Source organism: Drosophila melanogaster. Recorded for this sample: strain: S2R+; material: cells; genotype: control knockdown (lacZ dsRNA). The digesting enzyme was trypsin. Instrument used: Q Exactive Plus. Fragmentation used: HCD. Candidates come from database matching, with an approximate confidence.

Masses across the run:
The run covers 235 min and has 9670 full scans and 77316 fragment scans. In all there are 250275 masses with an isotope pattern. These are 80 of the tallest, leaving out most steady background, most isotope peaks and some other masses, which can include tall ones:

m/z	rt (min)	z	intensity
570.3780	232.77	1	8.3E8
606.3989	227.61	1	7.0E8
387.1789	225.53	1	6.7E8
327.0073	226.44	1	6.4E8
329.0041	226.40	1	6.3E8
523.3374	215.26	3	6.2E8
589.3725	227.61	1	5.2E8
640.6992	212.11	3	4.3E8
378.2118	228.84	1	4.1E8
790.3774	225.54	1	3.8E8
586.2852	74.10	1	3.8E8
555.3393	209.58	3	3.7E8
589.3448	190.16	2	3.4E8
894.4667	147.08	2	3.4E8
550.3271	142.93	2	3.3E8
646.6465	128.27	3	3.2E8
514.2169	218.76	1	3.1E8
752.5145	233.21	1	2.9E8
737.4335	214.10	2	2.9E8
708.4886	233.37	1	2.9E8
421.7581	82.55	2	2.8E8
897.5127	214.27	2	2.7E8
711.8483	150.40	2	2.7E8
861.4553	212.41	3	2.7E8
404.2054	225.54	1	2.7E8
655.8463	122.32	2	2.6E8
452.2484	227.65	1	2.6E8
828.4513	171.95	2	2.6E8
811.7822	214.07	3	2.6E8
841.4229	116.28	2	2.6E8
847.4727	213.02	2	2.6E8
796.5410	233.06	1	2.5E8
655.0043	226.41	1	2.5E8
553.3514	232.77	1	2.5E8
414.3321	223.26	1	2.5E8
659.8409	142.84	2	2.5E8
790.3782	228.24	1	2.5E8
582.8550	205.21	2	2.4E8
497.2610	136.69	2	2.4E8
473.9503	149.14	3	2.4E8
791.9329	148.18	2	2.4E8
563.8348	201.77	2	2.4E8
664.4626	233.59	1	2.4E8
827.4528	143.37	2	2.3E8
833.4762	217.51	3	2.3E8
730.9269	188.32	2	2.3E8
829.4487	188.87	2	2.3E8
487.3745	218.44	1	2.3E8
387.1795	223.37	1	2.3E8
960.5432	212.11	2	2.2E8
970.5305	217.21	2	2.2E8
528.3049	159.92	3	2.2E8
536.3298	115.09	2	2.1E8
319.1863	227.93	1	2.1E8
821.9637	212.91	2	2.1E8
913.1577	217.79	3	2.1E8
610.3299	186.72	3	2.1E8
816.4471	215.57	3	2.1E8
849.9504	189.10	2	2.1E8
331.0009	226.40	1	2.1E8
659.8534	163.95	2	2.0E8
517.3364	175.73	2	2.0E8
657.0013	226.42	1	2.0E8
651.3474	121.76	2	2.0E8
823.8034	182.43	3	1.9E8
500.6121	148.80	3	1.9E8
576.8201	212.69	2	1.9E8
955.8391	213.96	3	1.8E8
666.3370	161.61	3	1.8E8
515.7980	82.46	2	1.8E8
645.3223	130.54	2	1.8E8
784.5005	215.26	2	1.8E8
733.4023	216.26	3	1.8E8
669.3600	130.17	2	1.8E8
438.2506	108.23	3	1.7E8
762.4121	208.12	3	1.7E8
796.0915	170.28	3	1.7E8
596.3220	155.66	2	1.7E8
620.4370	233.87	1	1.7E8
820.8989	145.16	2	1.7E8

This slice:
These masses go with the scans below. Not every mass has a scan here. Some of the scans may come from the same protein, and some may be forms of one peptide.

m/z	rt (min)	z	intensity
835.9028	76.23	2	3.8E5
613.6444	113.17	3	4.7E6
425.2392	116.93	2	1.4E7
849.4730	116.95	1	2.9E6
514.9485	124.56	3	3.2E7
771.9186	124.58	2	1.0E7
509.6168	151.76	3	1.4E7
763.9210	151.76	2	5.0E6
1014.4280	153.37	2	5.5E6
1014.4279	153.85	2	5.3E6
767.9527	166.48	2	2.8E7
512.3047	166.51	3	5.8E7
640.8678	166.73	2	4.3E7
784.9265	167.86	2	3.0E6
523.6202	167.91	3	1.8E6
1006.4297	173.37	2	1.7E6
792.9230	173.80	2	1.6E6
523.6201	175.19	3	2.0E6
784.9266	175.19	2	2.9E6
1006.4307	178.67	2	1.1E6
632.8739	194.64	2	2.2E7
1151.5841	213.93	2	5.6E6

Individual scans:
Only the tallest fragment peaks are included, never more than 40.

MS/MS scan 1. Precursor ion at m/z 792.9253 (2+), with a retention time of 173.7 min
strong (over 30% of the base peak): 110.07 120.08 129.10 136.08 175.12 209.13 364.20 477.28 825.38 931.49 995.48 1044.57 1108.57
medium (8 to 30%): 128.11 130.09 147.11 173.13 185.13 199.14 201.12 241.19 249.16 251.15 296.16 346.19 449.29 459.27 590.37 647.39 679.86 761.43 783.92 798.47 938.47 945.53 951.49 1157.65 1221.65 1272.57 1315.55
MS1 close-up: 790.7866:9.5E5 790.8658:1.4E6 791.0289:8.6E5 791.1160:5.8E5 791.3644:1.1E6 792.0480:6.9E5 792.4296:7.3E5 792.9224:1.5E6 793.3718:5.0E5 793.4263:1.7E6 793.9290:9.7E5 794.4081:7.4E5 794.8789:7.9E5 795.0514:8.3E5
Proposed sequence: (+42.01)-IAHLLGLSVTDM(+15.99)TR, 70%
Protein: Myosin heavy chain, non-muscle (zip, Q99323), if the peptide is right
Peak identities: {"110.07": "imm(H)", "128.11": "a(1)", "173.13": "int(LS-CO)", "175.12": "y(1)", "199.14": "a(2)", "201.12": "int(LS)", "209.13": "b(2)-H2O", "251.15": "int(HL)", "346.19": "b(3)-H2O", "364.20": "b(3)", "449.29": "a(4)", "459.27": "b(4)-H2O", "477.28": "b(4)", "590.37": "b(5)", "647.39": "b(6)", "679.86": "y(12)++", "783.92": "precursor-H2O++", "825.38": "y(7)", "931.49": "y(9)-CH4SO", "938.47": "y(8)", "995.48": "y(9)", "1044.57": "y(10)-CH4SO", "1108.57": "y(10)", "1157.65": "y(11)-CH4SO", "1221.65": "y(11)"}

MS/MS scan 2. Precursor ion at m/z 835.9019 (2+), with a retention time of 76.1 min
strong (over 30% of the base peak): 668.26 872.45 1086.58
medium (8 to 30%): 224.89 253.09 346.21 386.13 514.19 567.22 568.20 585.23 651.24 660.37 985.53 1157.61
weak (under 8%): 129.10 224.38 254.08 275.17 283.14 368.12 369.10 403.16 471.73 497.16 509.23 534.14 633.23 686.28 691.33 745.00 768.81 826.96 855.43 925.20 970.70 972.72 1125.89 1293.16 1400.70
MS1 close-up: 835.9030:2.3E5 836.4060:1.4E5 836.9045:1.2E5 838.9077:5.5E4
Proposed sequence: (+42.01)-NNDQATLPDNTVAQK, 50%
Protein: Myosin heavy chain, non-muscle (zip, Q99323), if the peptide is right
Peak identities: {"129.10": "y(1)-H2O", "253.09": "b(2)-H2O", "254.08": "b(2)-NH3", "275.17": "y(2)", "346.21": "y(3)", "368.12": "b(3)-H2O", "369.10": "b(3)-NH3", "386.13": "b(3)", "497.16": "b(4)-NH3", "514.19": "b(4)", "567.22": "b(5)-H2O", "568.20": "b(5)-NH3", "585.23": "b(5)", "660.37": "y(6)", "668.26": "b(6)-H2O", "686.28": "b(6)", "855.43": "y(8)-NH3", "872.45": "y(8)", "985.53": "y(9)", "1086.58": "y(10)", "1157.61": "y(11)", "1400.70": "y(13)"}

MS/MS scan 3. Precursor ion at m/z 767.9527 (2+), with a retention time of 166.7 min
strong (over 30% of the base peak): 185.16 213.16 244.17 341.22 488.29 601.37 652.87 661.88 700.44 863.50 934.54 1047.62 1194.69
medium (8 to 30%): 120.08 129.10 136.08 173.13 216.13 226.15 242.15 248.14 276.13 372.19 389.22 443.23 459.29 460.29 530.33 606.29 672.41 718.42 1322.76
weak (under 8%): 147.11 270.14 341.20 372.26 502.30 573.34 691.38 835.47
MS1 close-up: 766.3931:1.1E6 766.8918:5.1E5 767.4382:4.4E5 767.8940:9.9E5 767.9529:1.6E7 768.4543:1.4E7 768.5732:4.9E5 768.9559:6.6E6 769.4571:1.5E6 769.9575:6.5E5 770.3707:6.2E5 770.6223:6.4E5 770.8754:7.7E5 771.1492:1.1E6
Proposed sequence: VIQFLAYVAASKPK, 99%
Protein: Myosin heavy chain, non-muscle (zip, Q99323)
Peak identities: {"120.08": "imm(F)", "129.10": "y(1)-H2O", "136.08": "imm(Y)", "147.11": "y(1)", "185.16": "a(2)", "213.16": "b(2)", "216.13": "int(SK)", "226.15": "y(2)-H2O", "242.15": "int(IQ)", "244.17": "y(2)", "248.14": "int(QF-CO)", "276.13": "int(QF)", "341.22": "b(3)", "372.26": "y(3)", "389.22": "int(IQF)", "459.29": "y(4)", "460.29": "a(4)", "488.29": "b(4)", "502.30": "int(IQFL)", "530.33": "y(5)", "601.37": "b(5)", "652.87": "y(12)-H2O++", "661.88": "y(12)++", "672.41": "b(6)", "700.44": "y(7)", "718.42": "y(13)++", "835.47": "b(7)", "863.50": "y(8)", "934.54": "b(8)", "1047.62": "y(10)", "1194.69": "y(11)", "1322.76": "y(12)"}

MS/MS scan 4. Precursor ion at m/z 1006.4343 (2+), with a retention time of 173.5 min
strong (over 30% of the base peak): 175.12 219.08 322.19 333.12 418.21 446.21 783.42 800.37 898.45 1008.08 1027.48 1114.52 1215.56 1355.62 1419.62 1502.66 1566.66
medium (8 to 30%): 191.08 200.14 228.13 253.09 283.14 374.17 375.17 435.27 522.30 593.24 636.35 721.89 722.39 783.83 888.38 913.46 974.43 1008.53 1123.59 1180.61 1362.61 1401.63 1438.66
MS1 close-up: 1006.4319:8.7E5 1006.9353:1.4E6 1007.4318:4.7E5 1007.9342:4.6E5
Proposed sequence: SMNIM(+15.99)GM(+15.99)TSEDFNSIFR, 99%
Protein: Myosin heavy chain, non-muscle (zip, Q99323)
Peak identities: {"175.12": "y(1)", "191.08": "a(2)", "200.14": "int(NI-CO)", "219.08": "b(2)", "228.13": "int(NI)", "322.19": "y(2)", "333.12": "b(3)", "375.17": "int(NIM(+15.99))", "418.21": "a(4)", "435.27": "y(3)", "446.21": "b(4)", "522.30": "y(4)", "593.24": "b(5)", "636.35": "y(5)", "783.42": "y(6)", "783.83": "y(13)++", "898.45": "y(7)", "974.43": "precursor-CH4SO++", "1027.48": "y(8)", "1114.52": "y(9)", "1215.56": "y(10)", "1355.62": "y(12)-CH4SO", "1362.61": "y(11)", "1419.62": "y(12)", "1502.66": "y(13)-CH4SO", "1566.66": "y(13)"}

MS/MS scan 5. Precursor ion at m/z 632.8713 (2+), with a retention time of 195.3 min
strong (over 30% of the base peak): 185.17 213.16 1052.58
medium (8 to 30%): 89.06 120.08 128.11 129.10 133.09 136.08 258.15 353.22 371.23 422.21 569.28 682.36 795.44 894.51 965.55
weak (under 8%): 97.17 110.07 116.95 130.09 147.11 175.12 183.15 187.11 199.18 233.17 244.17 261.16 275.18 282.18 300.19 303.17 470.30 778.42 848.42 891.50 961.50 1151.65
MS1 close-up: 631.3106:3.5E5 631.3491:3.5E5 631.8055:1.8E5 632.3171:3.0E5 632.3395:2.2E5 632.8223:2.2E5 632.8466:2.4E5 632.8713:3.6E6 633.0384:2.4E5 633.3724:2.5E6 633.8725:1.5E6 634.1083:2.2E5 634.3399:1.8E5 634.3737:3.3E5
Proposed sequence: IVSAVLLFGSMK, 99%
Protein: Myosin heavy chain, non-muscle (zip, Q99323)
Peak identities: {"120.08": "imm(F)", "129.10": "y(1)-H2O", "130.09": "y(1)-NH3", "147.11": "y(1)", "185.17": "a(2)", "187.11": "int(VS)", "213.16": "b(2)", "233.17": "int(LF-CO)", "258.15": "int(VSA)", "261.16": "int(LF)", "282.18": "b(3)-H2O", "300.19": "b(3)", "353.22": "b(4)-H2O", "371.23": "b(4)", "422.21": "y(4)", "470.30": "b(5)", "569.28": "y(5)", "682.36": "y(6)", "778.42": "y(7)-NH3", "795.44": "y(7)", "894.51": "y(8)", "965.55": "y(9)", "1052.58": "y(10)", "1151.65": "y(11)"}

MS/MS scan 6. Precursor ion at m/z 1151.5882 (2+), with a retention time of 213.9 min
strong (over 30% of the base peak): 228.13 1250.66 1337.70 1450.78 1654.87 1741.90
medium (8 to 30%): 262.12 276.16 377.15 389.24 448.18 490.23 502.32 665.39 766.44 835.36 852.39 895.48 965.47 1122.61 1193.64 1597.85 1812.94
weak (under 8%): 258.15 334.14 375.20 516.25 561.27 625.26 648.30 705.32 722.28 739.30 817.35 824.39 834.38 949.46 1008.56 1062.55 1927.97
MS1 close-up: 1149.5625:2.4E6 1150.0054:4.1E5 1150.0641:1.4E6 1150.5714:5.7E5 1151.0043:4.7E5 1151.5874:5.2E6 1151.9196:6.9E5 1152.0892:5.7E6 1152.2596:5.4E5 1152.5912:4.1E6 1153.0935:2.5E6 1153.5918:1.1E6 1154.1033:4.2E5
Proposed sequence: INFDASGFISGANIETYLLEK, 99%
Protein: Myosin heavy chain, non-muscle (zip, Q99323)
Peak identities: {"228.13": "b(2)", "258.15": "y(2)-H2O", "262.12": "int(NF)", "276.16": "y(2)", "334.14": "int(FDA)", "375.20": "b(3)", "377.15": "int(NFD)", "389.24": "y(3)", "448.18": "int(NFDA)", "490.23": "b(4)", "502.32": "y(4)", "561.27": "b(5)", "648.30": "b(6)", "665.39": "y(5)", "705.32": "b(7)", "766.44": "y(6)", "824.39": "a(8)", "834.38": "b(8)-H2O", "835.36": "b(8)-NH3", "852.39": "b(8)", "895.48": "y(7)", "965.47": "b(9)", "1008.56": "y(8)", "1122.61": "y(9)", "1193.64": "y(10)", "1250.66": "y(11)", "1337.70": "y(12)", "1450.78": "y(13)", "1597.85": "y(14)", "1654.87": "y(15)", "1741.90": "y(16)", "1812.94": "y(17)", "1927.97": "y(18)"}

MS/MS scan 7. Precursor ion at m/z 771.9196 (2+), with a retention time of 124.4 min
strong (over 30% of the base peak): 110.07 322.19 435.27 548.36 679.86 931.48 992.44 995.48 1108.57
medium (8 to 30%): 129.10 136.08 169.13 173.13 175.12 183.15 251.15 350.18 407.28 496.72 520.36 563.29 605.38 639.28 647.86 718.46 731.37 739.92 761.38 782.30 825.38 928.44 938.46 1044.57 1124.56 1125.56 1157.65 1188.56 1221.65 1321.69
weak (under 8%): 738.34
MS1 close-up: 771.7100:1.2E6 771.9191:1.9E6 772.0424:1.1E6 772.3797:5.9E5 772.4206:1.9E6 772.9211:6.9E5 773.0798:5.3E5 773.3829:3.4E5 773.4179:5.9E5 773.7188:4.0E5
Proposed sequence: IAHLLGLSVTDM(+15.99)TR, 99%
Protein: Myosin heavy chain, non-muscle (zip, Q99323)
Peak identities: {"110.07": "imm(H)", "175.12": "y(1)", "251.15": "int(HL)", "322.19": "b(3)", "407.28": "a(4)", "435.27": "b(4)", "520.36": "a(5)", "548.36": "b(5)", "605.38": "b(6)", "639.28": "y(5)", "647.86": "y(12)-CH4SO++", "679.86": "y(12)++", "718.46": "b(7)", "738.34": "y(6)", "739.92": "precursor-CH4SO++", "761.38": "y(7)-CH4SO", "825.38": "y(7)", "931.48": "y(9)-CH4SO", "938.46": "y(8)", "995.48": "y(9)", "1044.57": "y(10)-CH4SO", "1108.57": "y(10)", "1157.65": "y(11)-CH4SO", "1221.65": "y(11)"}
Another precursor seems to contribute: SLNGRDPLSNAPVPISDEEM(+15.99)R (3+), giving y(6) 782.30, y(8) 992.44, b(11) 1125.56, y(10) 1188.56, b(13) 1321.69

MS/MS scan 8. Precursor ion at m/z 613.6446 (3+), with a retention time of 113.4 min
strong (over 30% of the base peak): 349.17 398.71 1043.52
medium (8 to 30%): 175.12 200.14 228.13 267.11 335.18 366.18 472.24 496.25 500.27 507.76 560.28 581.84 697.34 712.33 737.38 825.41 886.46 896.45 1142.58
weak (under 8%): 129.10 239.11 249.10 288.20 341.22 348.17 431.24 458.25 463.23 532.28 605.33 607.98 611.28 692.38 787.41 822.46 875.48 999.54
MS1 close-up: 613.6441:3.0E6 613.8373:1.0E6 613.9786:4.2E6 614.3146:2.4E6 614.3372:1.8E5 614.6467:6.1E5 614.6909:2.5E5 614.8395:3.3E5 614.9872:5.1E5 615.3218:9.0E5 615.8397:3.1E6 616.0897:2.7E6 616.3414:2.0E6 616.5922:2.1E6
Proposed sequence: HEVPPHVFAITDSAYR, 99%
Protein: Myosin heavy chain, non-muscle (zip, Q99323)
Peak identities: {"175.12": "y(1)", "239.11": "a(2)", "249.10": "b(2)-H2O", "267.11": "b(2)", "348.17": "b(3)-H2O", "349.17": "b(6)++", "366.18": "b(3)", "398.71": "b(7)++", "431.24": "int(VPPH)", "463.23": "b(4)", "472.24": "b(8)++", "496.25": "y(4)", "507.76": "b(9)++", "532.28": "a(5)", "560.28": "b(5)", "611.28": "y(5)", "697.34": "b(6)", "712.33": "y(6)", "737.38": "y(13)++", "825.41": "y(7)", "896.45": "y(8)", "1043.52": "y(9)", "1142.58": "y(10)"}

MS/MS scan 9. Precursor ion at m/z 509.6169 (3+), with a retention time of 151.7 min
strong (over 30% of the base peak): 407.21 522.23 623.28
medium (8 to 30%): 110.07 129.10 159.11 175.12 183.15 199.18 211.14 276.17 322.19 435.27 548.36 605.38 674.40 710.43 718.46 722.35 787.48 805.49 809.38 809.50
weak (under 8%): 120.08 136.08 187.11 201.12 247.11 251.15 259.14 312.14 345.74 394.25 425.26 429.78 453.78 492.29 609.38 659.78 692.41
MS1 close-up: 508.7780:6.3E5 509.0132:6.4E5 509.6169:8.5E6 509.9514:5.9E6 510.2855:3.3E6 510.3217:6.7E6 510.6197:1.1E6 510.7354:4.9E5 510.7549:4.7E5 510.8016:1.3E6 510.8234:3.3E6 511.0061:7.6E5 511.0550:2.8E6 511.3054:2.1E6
Relative to scan 7, this peptide measures about 16.00 Da lighter. The peaks in common include that scan's b(3), b(4), b(5), b(6), b(7) and y(1). Shifted by that mass: scan 7's y(5) to 623.28, y(6) to 722.35, y(7) to 809.38.
Proposed sequence: IAHLLGLSVTDMTR, 99%
Protein: Myosin heavy chain, non-muscle (zip, Q99323)
Peak identities: {"110.07": "imm(H)", "159.11": "int(SV-CO)", "175.12": "y(1)", "187.11": "int(SV)", "201.12": "int(LS)", "251.15": "int(HL)", "259.14": "y(2)-NH3", "276.17": "y(2)", "312.14": "y(5)++", "322.19": "b(3)", "394.25": "b(8)-H2O++", "407.21": "y(3)", "435.27": "b(4)", "522.23": "y(4)", "548.36": "b(5)", "605.38": "b(6)", "623.28": "y(5)", "718.46": "b(7)", "722.35": "y(6)", "787.48": "b(8)-H2O", "805.49": "b(8)", "809.38": "y(7)"}

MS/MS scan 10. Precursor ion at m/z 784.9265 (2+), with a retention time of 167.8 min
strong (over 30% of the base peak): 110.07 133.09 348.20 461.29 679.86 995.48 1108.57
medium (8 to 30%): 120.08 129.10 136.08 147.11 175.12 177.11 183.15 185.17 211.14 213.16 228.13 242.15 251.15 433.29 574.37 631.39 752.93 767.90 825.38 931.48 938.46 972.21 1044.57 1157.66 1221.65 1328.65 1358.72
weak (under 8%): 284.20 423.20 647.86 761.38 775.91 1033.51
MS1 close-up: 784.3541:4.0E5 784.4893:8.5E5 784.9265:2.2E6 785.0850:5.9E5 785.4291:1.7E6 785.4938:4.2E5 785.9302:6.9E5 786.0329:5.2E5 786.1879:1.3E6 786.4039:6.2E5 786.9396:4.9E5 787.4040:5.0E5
Compared with scan 7, the neutral mass is about 26.01 Da heavier. Recurring here: that scan's y(1), y(7), y(8), y(9), y(10), y(11) and y(12)++. Shifted by that mass: scan 7's b(3) to 348.20, b(4) to 461.29, b(5) to 574.37, b(6) to 631.39.
Proposed sequence: (+26.02)-IAHLLGLSVTDM(+15.99)TR, 90%
Protein: Myosin heavy chain, non-muscle (zip, Q99323)
Peak identities: {"110.07": "imm(H)", "175.12": "y(1)", "183.15": "a(2)", "211.14": "b(2)", "251.15": "int(HL)", "284.20": "int(LLG)", "348.20": "b(3)", "423.20": "y(3)", "433.29": "a(4)", "461.29": "b(4)", "574.37": "b(5)", "631.39": "b(6)", "647.86": "y(12)-CH4SO++", "679.86": "y(12)++", "752.93": "precursor-CH4SO++", "761.38": "y(7)-CH4SO", "775.91": "precursor-H2O++", "825.38": "y(7)", "931.48": "y(9)-CH4SO", "938.46": "y(8)", "995.48": "y(9)", "1044.57": "y(10)-CH4SO", "1108.57": "y(10)", "1157.66": "y(11)-CH4SO", "1221.65": "y(11)", "1358.72": "y(12)"}

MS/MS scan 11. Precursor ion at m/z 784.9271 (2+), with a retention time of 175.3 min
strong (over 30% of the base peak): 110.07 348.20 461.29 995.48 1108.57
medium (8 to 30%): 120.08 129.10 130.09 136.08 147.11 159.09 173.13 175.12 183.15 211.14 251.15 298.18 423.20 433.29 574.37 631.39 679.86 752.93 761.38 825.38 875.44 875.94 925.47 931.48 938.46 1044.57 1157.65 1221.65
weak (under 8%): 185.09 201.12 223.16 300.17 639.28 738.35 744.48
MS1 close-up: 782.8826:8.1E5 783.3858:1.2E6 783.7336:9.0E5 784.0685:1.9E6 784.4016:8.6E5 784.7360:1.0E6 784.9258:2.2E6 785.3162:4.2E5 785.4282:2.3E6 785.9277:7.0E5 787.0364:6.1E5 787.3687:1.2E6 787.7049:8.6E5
The same precursor as scan 10, but 7 min later. Recurring here: that scan's y(1), y(3), y(7), y(8), y(9), y(10), y(11) and y(12)++.
Proposed sequence: (+26.02)-IAHLLGLSVTDM(+15.99)TR, 90%
Protein: Myosin heavy chain, non-muscle (zip, Q99323)
Peak identities: {"110.07": "imm(H)", "173.13": "int(LS-CO)", "175.12": "y(1)", "183.15": "a(2)", "201.12": "int(LS)", "211.14": "b(2)", "223.16": "int(HL-CO)", "251.15": "int(HL)", "348.20": "b(3)", "423.20": "y(3)", "433.29": "a(4)", "461.29": "b(4)", "574.37": "b(5)", "631.39": "b(6)", "639.28": "y(5)", "679.86": "y(12)++", "738.35": "y(6)", "744.48": "b(7)", "752.93": "precursor-CH4SO++", "761.38": "y(7)-CH4SO", "825.38": "y(7)", "931.48": "y(9)-CH4SO", "938.46": "y(8)", "995.48": "y(9)", "1044.57": "y(10)-CH4SO", "1108.57": "y(10)", "1157.65": "y(11)-CH4SO", "1221.65": "y(11)"}

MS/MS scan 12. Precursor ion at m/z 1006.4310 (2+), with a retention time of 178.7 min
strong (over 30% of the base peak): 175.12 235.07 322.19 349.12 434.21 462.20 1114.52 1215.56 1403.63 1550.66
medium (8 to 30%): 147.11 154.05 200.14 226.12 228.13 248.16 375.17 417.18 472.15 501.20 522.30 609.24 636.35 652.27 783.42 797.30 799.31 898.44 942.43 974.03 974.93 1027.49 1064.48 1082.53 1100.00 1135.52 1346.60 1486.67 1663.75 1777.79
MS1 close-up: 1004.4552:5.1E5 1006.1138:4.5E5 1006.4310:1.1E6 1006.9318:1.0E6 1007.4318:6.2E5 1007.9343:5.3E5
The same precursor as scan 4, but 5 min later. A modification may sit on another residue here, which would move the fragments between the two sites. Shared peaks include scan 4's y(2), y(4), y(5), y(6), y(7), y(8), y(9) and y(10).
Proposed sequence: SM(+15.99)NIM(+15.99)GMTSEDFNSIFR, 99%
Protein: Myosin heavy chain, non-muscle (zip, Q99323)
Peak identities: {"175.12": "y(1)", "200.14": "int(NI-CO)", "228.13": "int(NI)", "235.07": "b(2)", "322.19": "y(2)", "349.12": "b(3)", "375.17": "int(M(+15.99)NI)", "434.21": "a(4)", "462.20": "b(4)", "522.30": "y(4)", "609.24": "b(5)", "636.35": "y(5)", "783.42": "y(6)", "797.30": "b(7)", "898.44": "y(7)", "1027.49": "y(8)", "1114.52": "y(9)", "1215.56": "y(10)", "1346.60": "y(11)", "1403.63": "y(12)", "1486.67": "y(13)-CH4SO", "1550.66": "y(13)", "1663.75": "y(14)", "1777.79": "y(15)"}

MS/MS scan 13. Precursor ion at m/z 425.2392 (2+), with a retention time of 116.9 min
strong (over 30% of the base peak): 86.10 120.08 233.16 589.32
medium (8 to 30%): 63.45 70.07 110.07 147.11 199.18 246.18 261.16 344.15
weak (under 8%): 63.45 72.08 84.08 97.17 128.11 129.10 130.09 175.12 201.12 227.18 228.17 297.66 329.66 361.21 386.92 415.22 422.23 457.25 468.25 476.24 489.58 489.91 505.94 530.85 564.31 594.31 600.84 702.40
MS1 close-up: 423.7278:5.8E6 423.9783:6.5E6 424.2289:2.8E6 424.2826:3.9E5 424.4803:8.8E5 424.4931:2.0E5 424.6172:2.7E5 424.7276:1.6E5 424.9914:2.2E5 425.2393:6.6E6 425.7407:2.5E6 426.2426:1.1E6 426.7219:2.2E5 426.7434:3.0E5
Proposed sequence: FILDDVK, 99%
Protein: Myosin heavy chain, non-muscle (zip, Q99323)
Peak identities: {"72.08": "imm(V)", "84.08": "imm(K-NH3)", "86.10": "imm(L/I)", "120.08": "imm(F)", "129.10": "y(1)-H2O", "130.09": "y(1)-NH3", "147.11": "y(1)", "199.18": "int(IL-CO)", "227.18": "int(IL)", "228.17": "y(2)-H2O", "233.16": "a(2)", "246.18": "y(2)", "261.16": "b(2)", "344.15": "int(LDD)", "361.21": "y(3)", "476.24": "y(4)", "589.32": "y(5)", "702.40": "y(6)"}

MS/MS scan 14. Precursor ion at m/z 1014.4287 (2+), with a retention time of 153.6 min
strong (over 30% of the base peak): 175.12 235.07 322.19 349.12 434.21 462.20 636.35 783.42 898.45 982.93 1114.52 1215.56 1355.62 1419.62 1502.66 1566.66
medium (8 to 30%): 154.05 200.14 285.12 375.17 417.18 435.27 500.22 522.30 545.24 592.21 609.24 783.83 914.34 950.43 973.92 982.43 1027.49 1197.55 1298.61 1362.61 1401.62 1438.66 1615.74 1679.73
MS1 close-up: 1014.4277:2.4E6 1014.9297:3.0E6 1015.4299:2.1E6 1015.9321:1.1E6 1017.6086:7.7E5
Relative to scan 4, the neutral mass is about 15.99 Da heavier. Shared peaks include scan 4's y(5), y(6), y(7), y(8), y(9), y(10), y(13) and y(13)++. Moved by the same mass: that scan's b(2) to 235.07, b(3) to 349.12, b(4) to 462.20.
Proposed sequence: SM(+15.99)NIMGM(+31.99)TSEDFNSIFR, 65% / SM(+15.99)NIM(+31.99)GMTSEDFNSIFR, 20%
Protein: Myosin heavy chain, non-muscle (zip, Q99323)
Peak identities under the best match: {"175.12": "y(1)", "235.07": "b(2)", "285.12": "b(3)-CH4SO", "322.19": "y(2)", "349.12": "b(3)", "375.17": "int(M(+15.99)NI)", "434.21": "a(4)", "435.27": "y(3)", "462.20": "b(4)", "522.30": "y(4)", "636.35": "y(5)", "783.42": "y(6)", "783.83": "y(13)++", "898.45": "y(7)", "914.34": "b(8)", "982.43": "precursor-CH4SO++", "982.93": "precursor-CH4SO++ isotope", "1027.49": "y(8)", "1114.52": "y(9)", "1197.55": "y(10)-H2O", "1215.56": "y(10)", "1566.66": "y(13)", "1679.73": "y(14)"}

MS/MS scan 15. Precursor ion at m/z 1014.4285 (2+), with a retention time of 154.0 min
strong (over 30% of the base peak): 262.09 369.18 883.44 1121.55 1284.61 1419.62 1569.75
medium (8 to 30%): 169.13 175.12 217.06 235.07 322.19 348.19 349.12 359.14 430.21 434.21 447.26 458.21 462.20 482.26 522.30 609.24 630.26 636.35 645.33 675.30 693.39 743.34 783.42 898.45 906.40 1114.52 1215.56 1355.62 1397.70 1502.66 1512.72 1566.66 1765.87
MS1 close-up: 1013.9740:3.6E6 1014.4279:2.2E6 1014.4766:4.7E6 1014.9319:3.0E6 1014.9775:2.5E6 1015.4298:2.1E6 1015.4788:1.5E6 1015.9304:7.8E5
Against scan 4, this peptide measures about 15.99 Da heavier. Shared peaks include that scan's y(2), y(4), y(5), y(6), y(7), y(9), y(10) and y(13). Moved by the same mass: scan 4's b(2) to 235.07, b(3) to 349.12, b(4) to 462.20.
Proposed sequence: SM(+15.99)NIMGM(+31.99)TSEDFNSIFR, 75% / SM(+15.99)NIM(+31.99)GMTSEDFNSIFR, 15%
Protein: Myosin heavy chain, non-muscle (zip, Q99323)
Peak identities under the best match: {"175.12": "y(1)", "217.06": "b(2)-H2O", "235.07": "b(2)", "322.19": "y(2)", "349.12": "b(3)", "434.21": "a(4)", "462.20": "b(4)", "522.30": "y(4)", "636.35": "y(5)", "783.42": "y(6)", "898.45": "y(7)", "1114.52": "y(9)", "1215.56": "y(10)", "1566.66": "y(13)"}

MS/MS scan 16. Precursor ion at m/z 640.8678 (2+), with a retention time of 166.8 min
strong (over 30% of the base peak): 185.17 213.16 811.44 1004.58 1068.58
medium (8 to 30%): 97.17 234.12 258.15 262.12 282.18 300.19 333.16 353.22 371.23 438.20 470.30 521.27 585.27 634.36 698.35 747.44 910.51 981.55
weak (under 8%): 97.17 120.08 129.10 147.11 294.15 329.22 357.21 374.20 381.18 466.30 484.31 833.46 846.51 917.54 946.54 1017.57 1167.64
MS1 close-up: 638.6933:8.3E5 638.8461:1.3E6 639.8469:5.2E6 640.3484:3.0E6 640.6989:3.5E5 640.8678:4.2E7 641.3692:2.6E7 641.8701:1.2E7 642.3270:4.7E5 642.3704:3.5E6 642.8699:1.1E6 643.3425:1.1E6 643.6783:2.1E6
Against scan 5, the neutral mass is about 15.99 Da heavier. Shared peaks include scan 5's b(2), b(3), b(4), b(5) and y(1). Moved by the same mass: that scan's y(4) to 438.20, y(5) to 585.27, y(6) to 698.35, y(7) to 811.44, y(8) to 910.51.
Proposed sequence: IVSAVLLFGSM(+15.99)K, 99%
Protein: Myosin heavy chain, non-muscle (zip, Q99323)
Peak identities: {"120.08": "imm(F)", "129.10": "y(1)-H2O", "147.11": "y(1)", "185.17": "a(2)", "213.16": "b(2)", "258.15": "int(VSA)", "282.18": "b(3)-H2O", "294.15": "y(2)", "300.19": "b(3)", "353.22": "b(4)-H2O", "357.21": "int(VSAV)", "371.23": "b(4)", "374.20": "y(4)-CH4SO", "381.18": "y(3)", "438.20": "y(4)", "470.30": "b(5)", "521.27": "y(5)-CH4SO", "585.27": "y(5)", "634.36": "y(6)-CH4SO", "698.35": "y(6)", "747.44": "y(7)-CH4SO", "811.44": "y(7)", "846.51": "y(8)-CH4SO", "910.51": "y(8)", "917.54": "y(9)-CH4SO", "981.55": "y(9)", "1004.58": "y(10)-CH4SO", "1068.58": "y(10)", "1167.64": "y(11)"}

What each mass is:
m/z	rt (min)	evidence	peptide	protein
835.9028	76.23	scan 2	(+42.01)-NNDQATLPDNTVAQK (uncertain)	zip, if the peptide is right
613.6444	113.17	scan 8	HEVPPHVFAITDSAYR	zip
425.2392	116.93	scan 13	FILDDVK	zip
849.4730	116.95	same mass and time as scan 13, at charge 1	FILDDVK	zip
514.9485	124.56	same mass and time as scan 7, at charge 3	IAHLLGLSVTDM(+15.99)TR	zip
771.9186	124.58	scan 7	IAHLLGLSVTDM(+15.99)TR	zip
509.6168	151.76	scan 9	IAHLLGLSVTDMTR	zip
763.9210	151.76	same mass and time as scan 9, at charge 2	IAHLLGLSVTDMTR	zip
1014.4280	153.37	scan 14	SM(+15.99)NIMGM(+31.99)TSEDFNSIFR (site uncertain)	zip
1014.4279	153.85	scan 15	SM(+15.99)NIMGM(+31.99)TSEDFNSIFR (site uncertain)	zip
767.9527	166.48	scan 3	VIQFLAYVAASKPK	zip
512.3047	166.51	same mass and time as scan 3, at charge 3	VIQFLAYVAASKPK	zip
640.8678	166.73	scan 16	IVSAVLLFGSM(+15.99)K	zip
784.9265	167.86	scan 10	(+26.02)-IAHLLGLSVTDM(+15.99)TR	zip
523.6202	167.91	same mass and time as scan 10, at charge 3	(+26.02)-IAHLLGLSVTDM(+15.99)TR	zip
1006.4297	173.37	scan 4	SMNIM(+15.99)GM(+15.99)TSEDFNSIFR	zip
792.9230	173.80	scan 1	(+42.01)-IAHLLGLSVTDM(+15.99)TR (uncertain)	zip, if the peptide is right
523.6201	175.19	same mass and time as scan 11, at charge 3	(+26.02)-IAHLLGLSVTDM(+15.99)TR	zip
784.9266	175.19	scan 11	(+26.02)-IAHLLGLSVTDM(+15.99)TR	zip
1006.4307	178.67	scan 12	SM(+15.99)NIM(+15.99)GMTSEDFNSIFR	zip
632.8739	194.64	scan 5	IVSAVLLFGSMK	zip
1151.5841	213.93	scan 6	INFDASGFISGANIETYLLEK	zip

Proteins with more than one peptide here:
- Scans 3, 4, 5, 6, 7, 8, 9, 10, 11, 12, 13, 14, 15 and 16: 7 peptides of Myosin heavy chain, non-muscle (zip, Q99323). These scans cover residues 195-210, 238-251, 340-360, 391-397, 424-452 and 473-486 of its 2057 residues. Scans 1 and 2 may belong here too.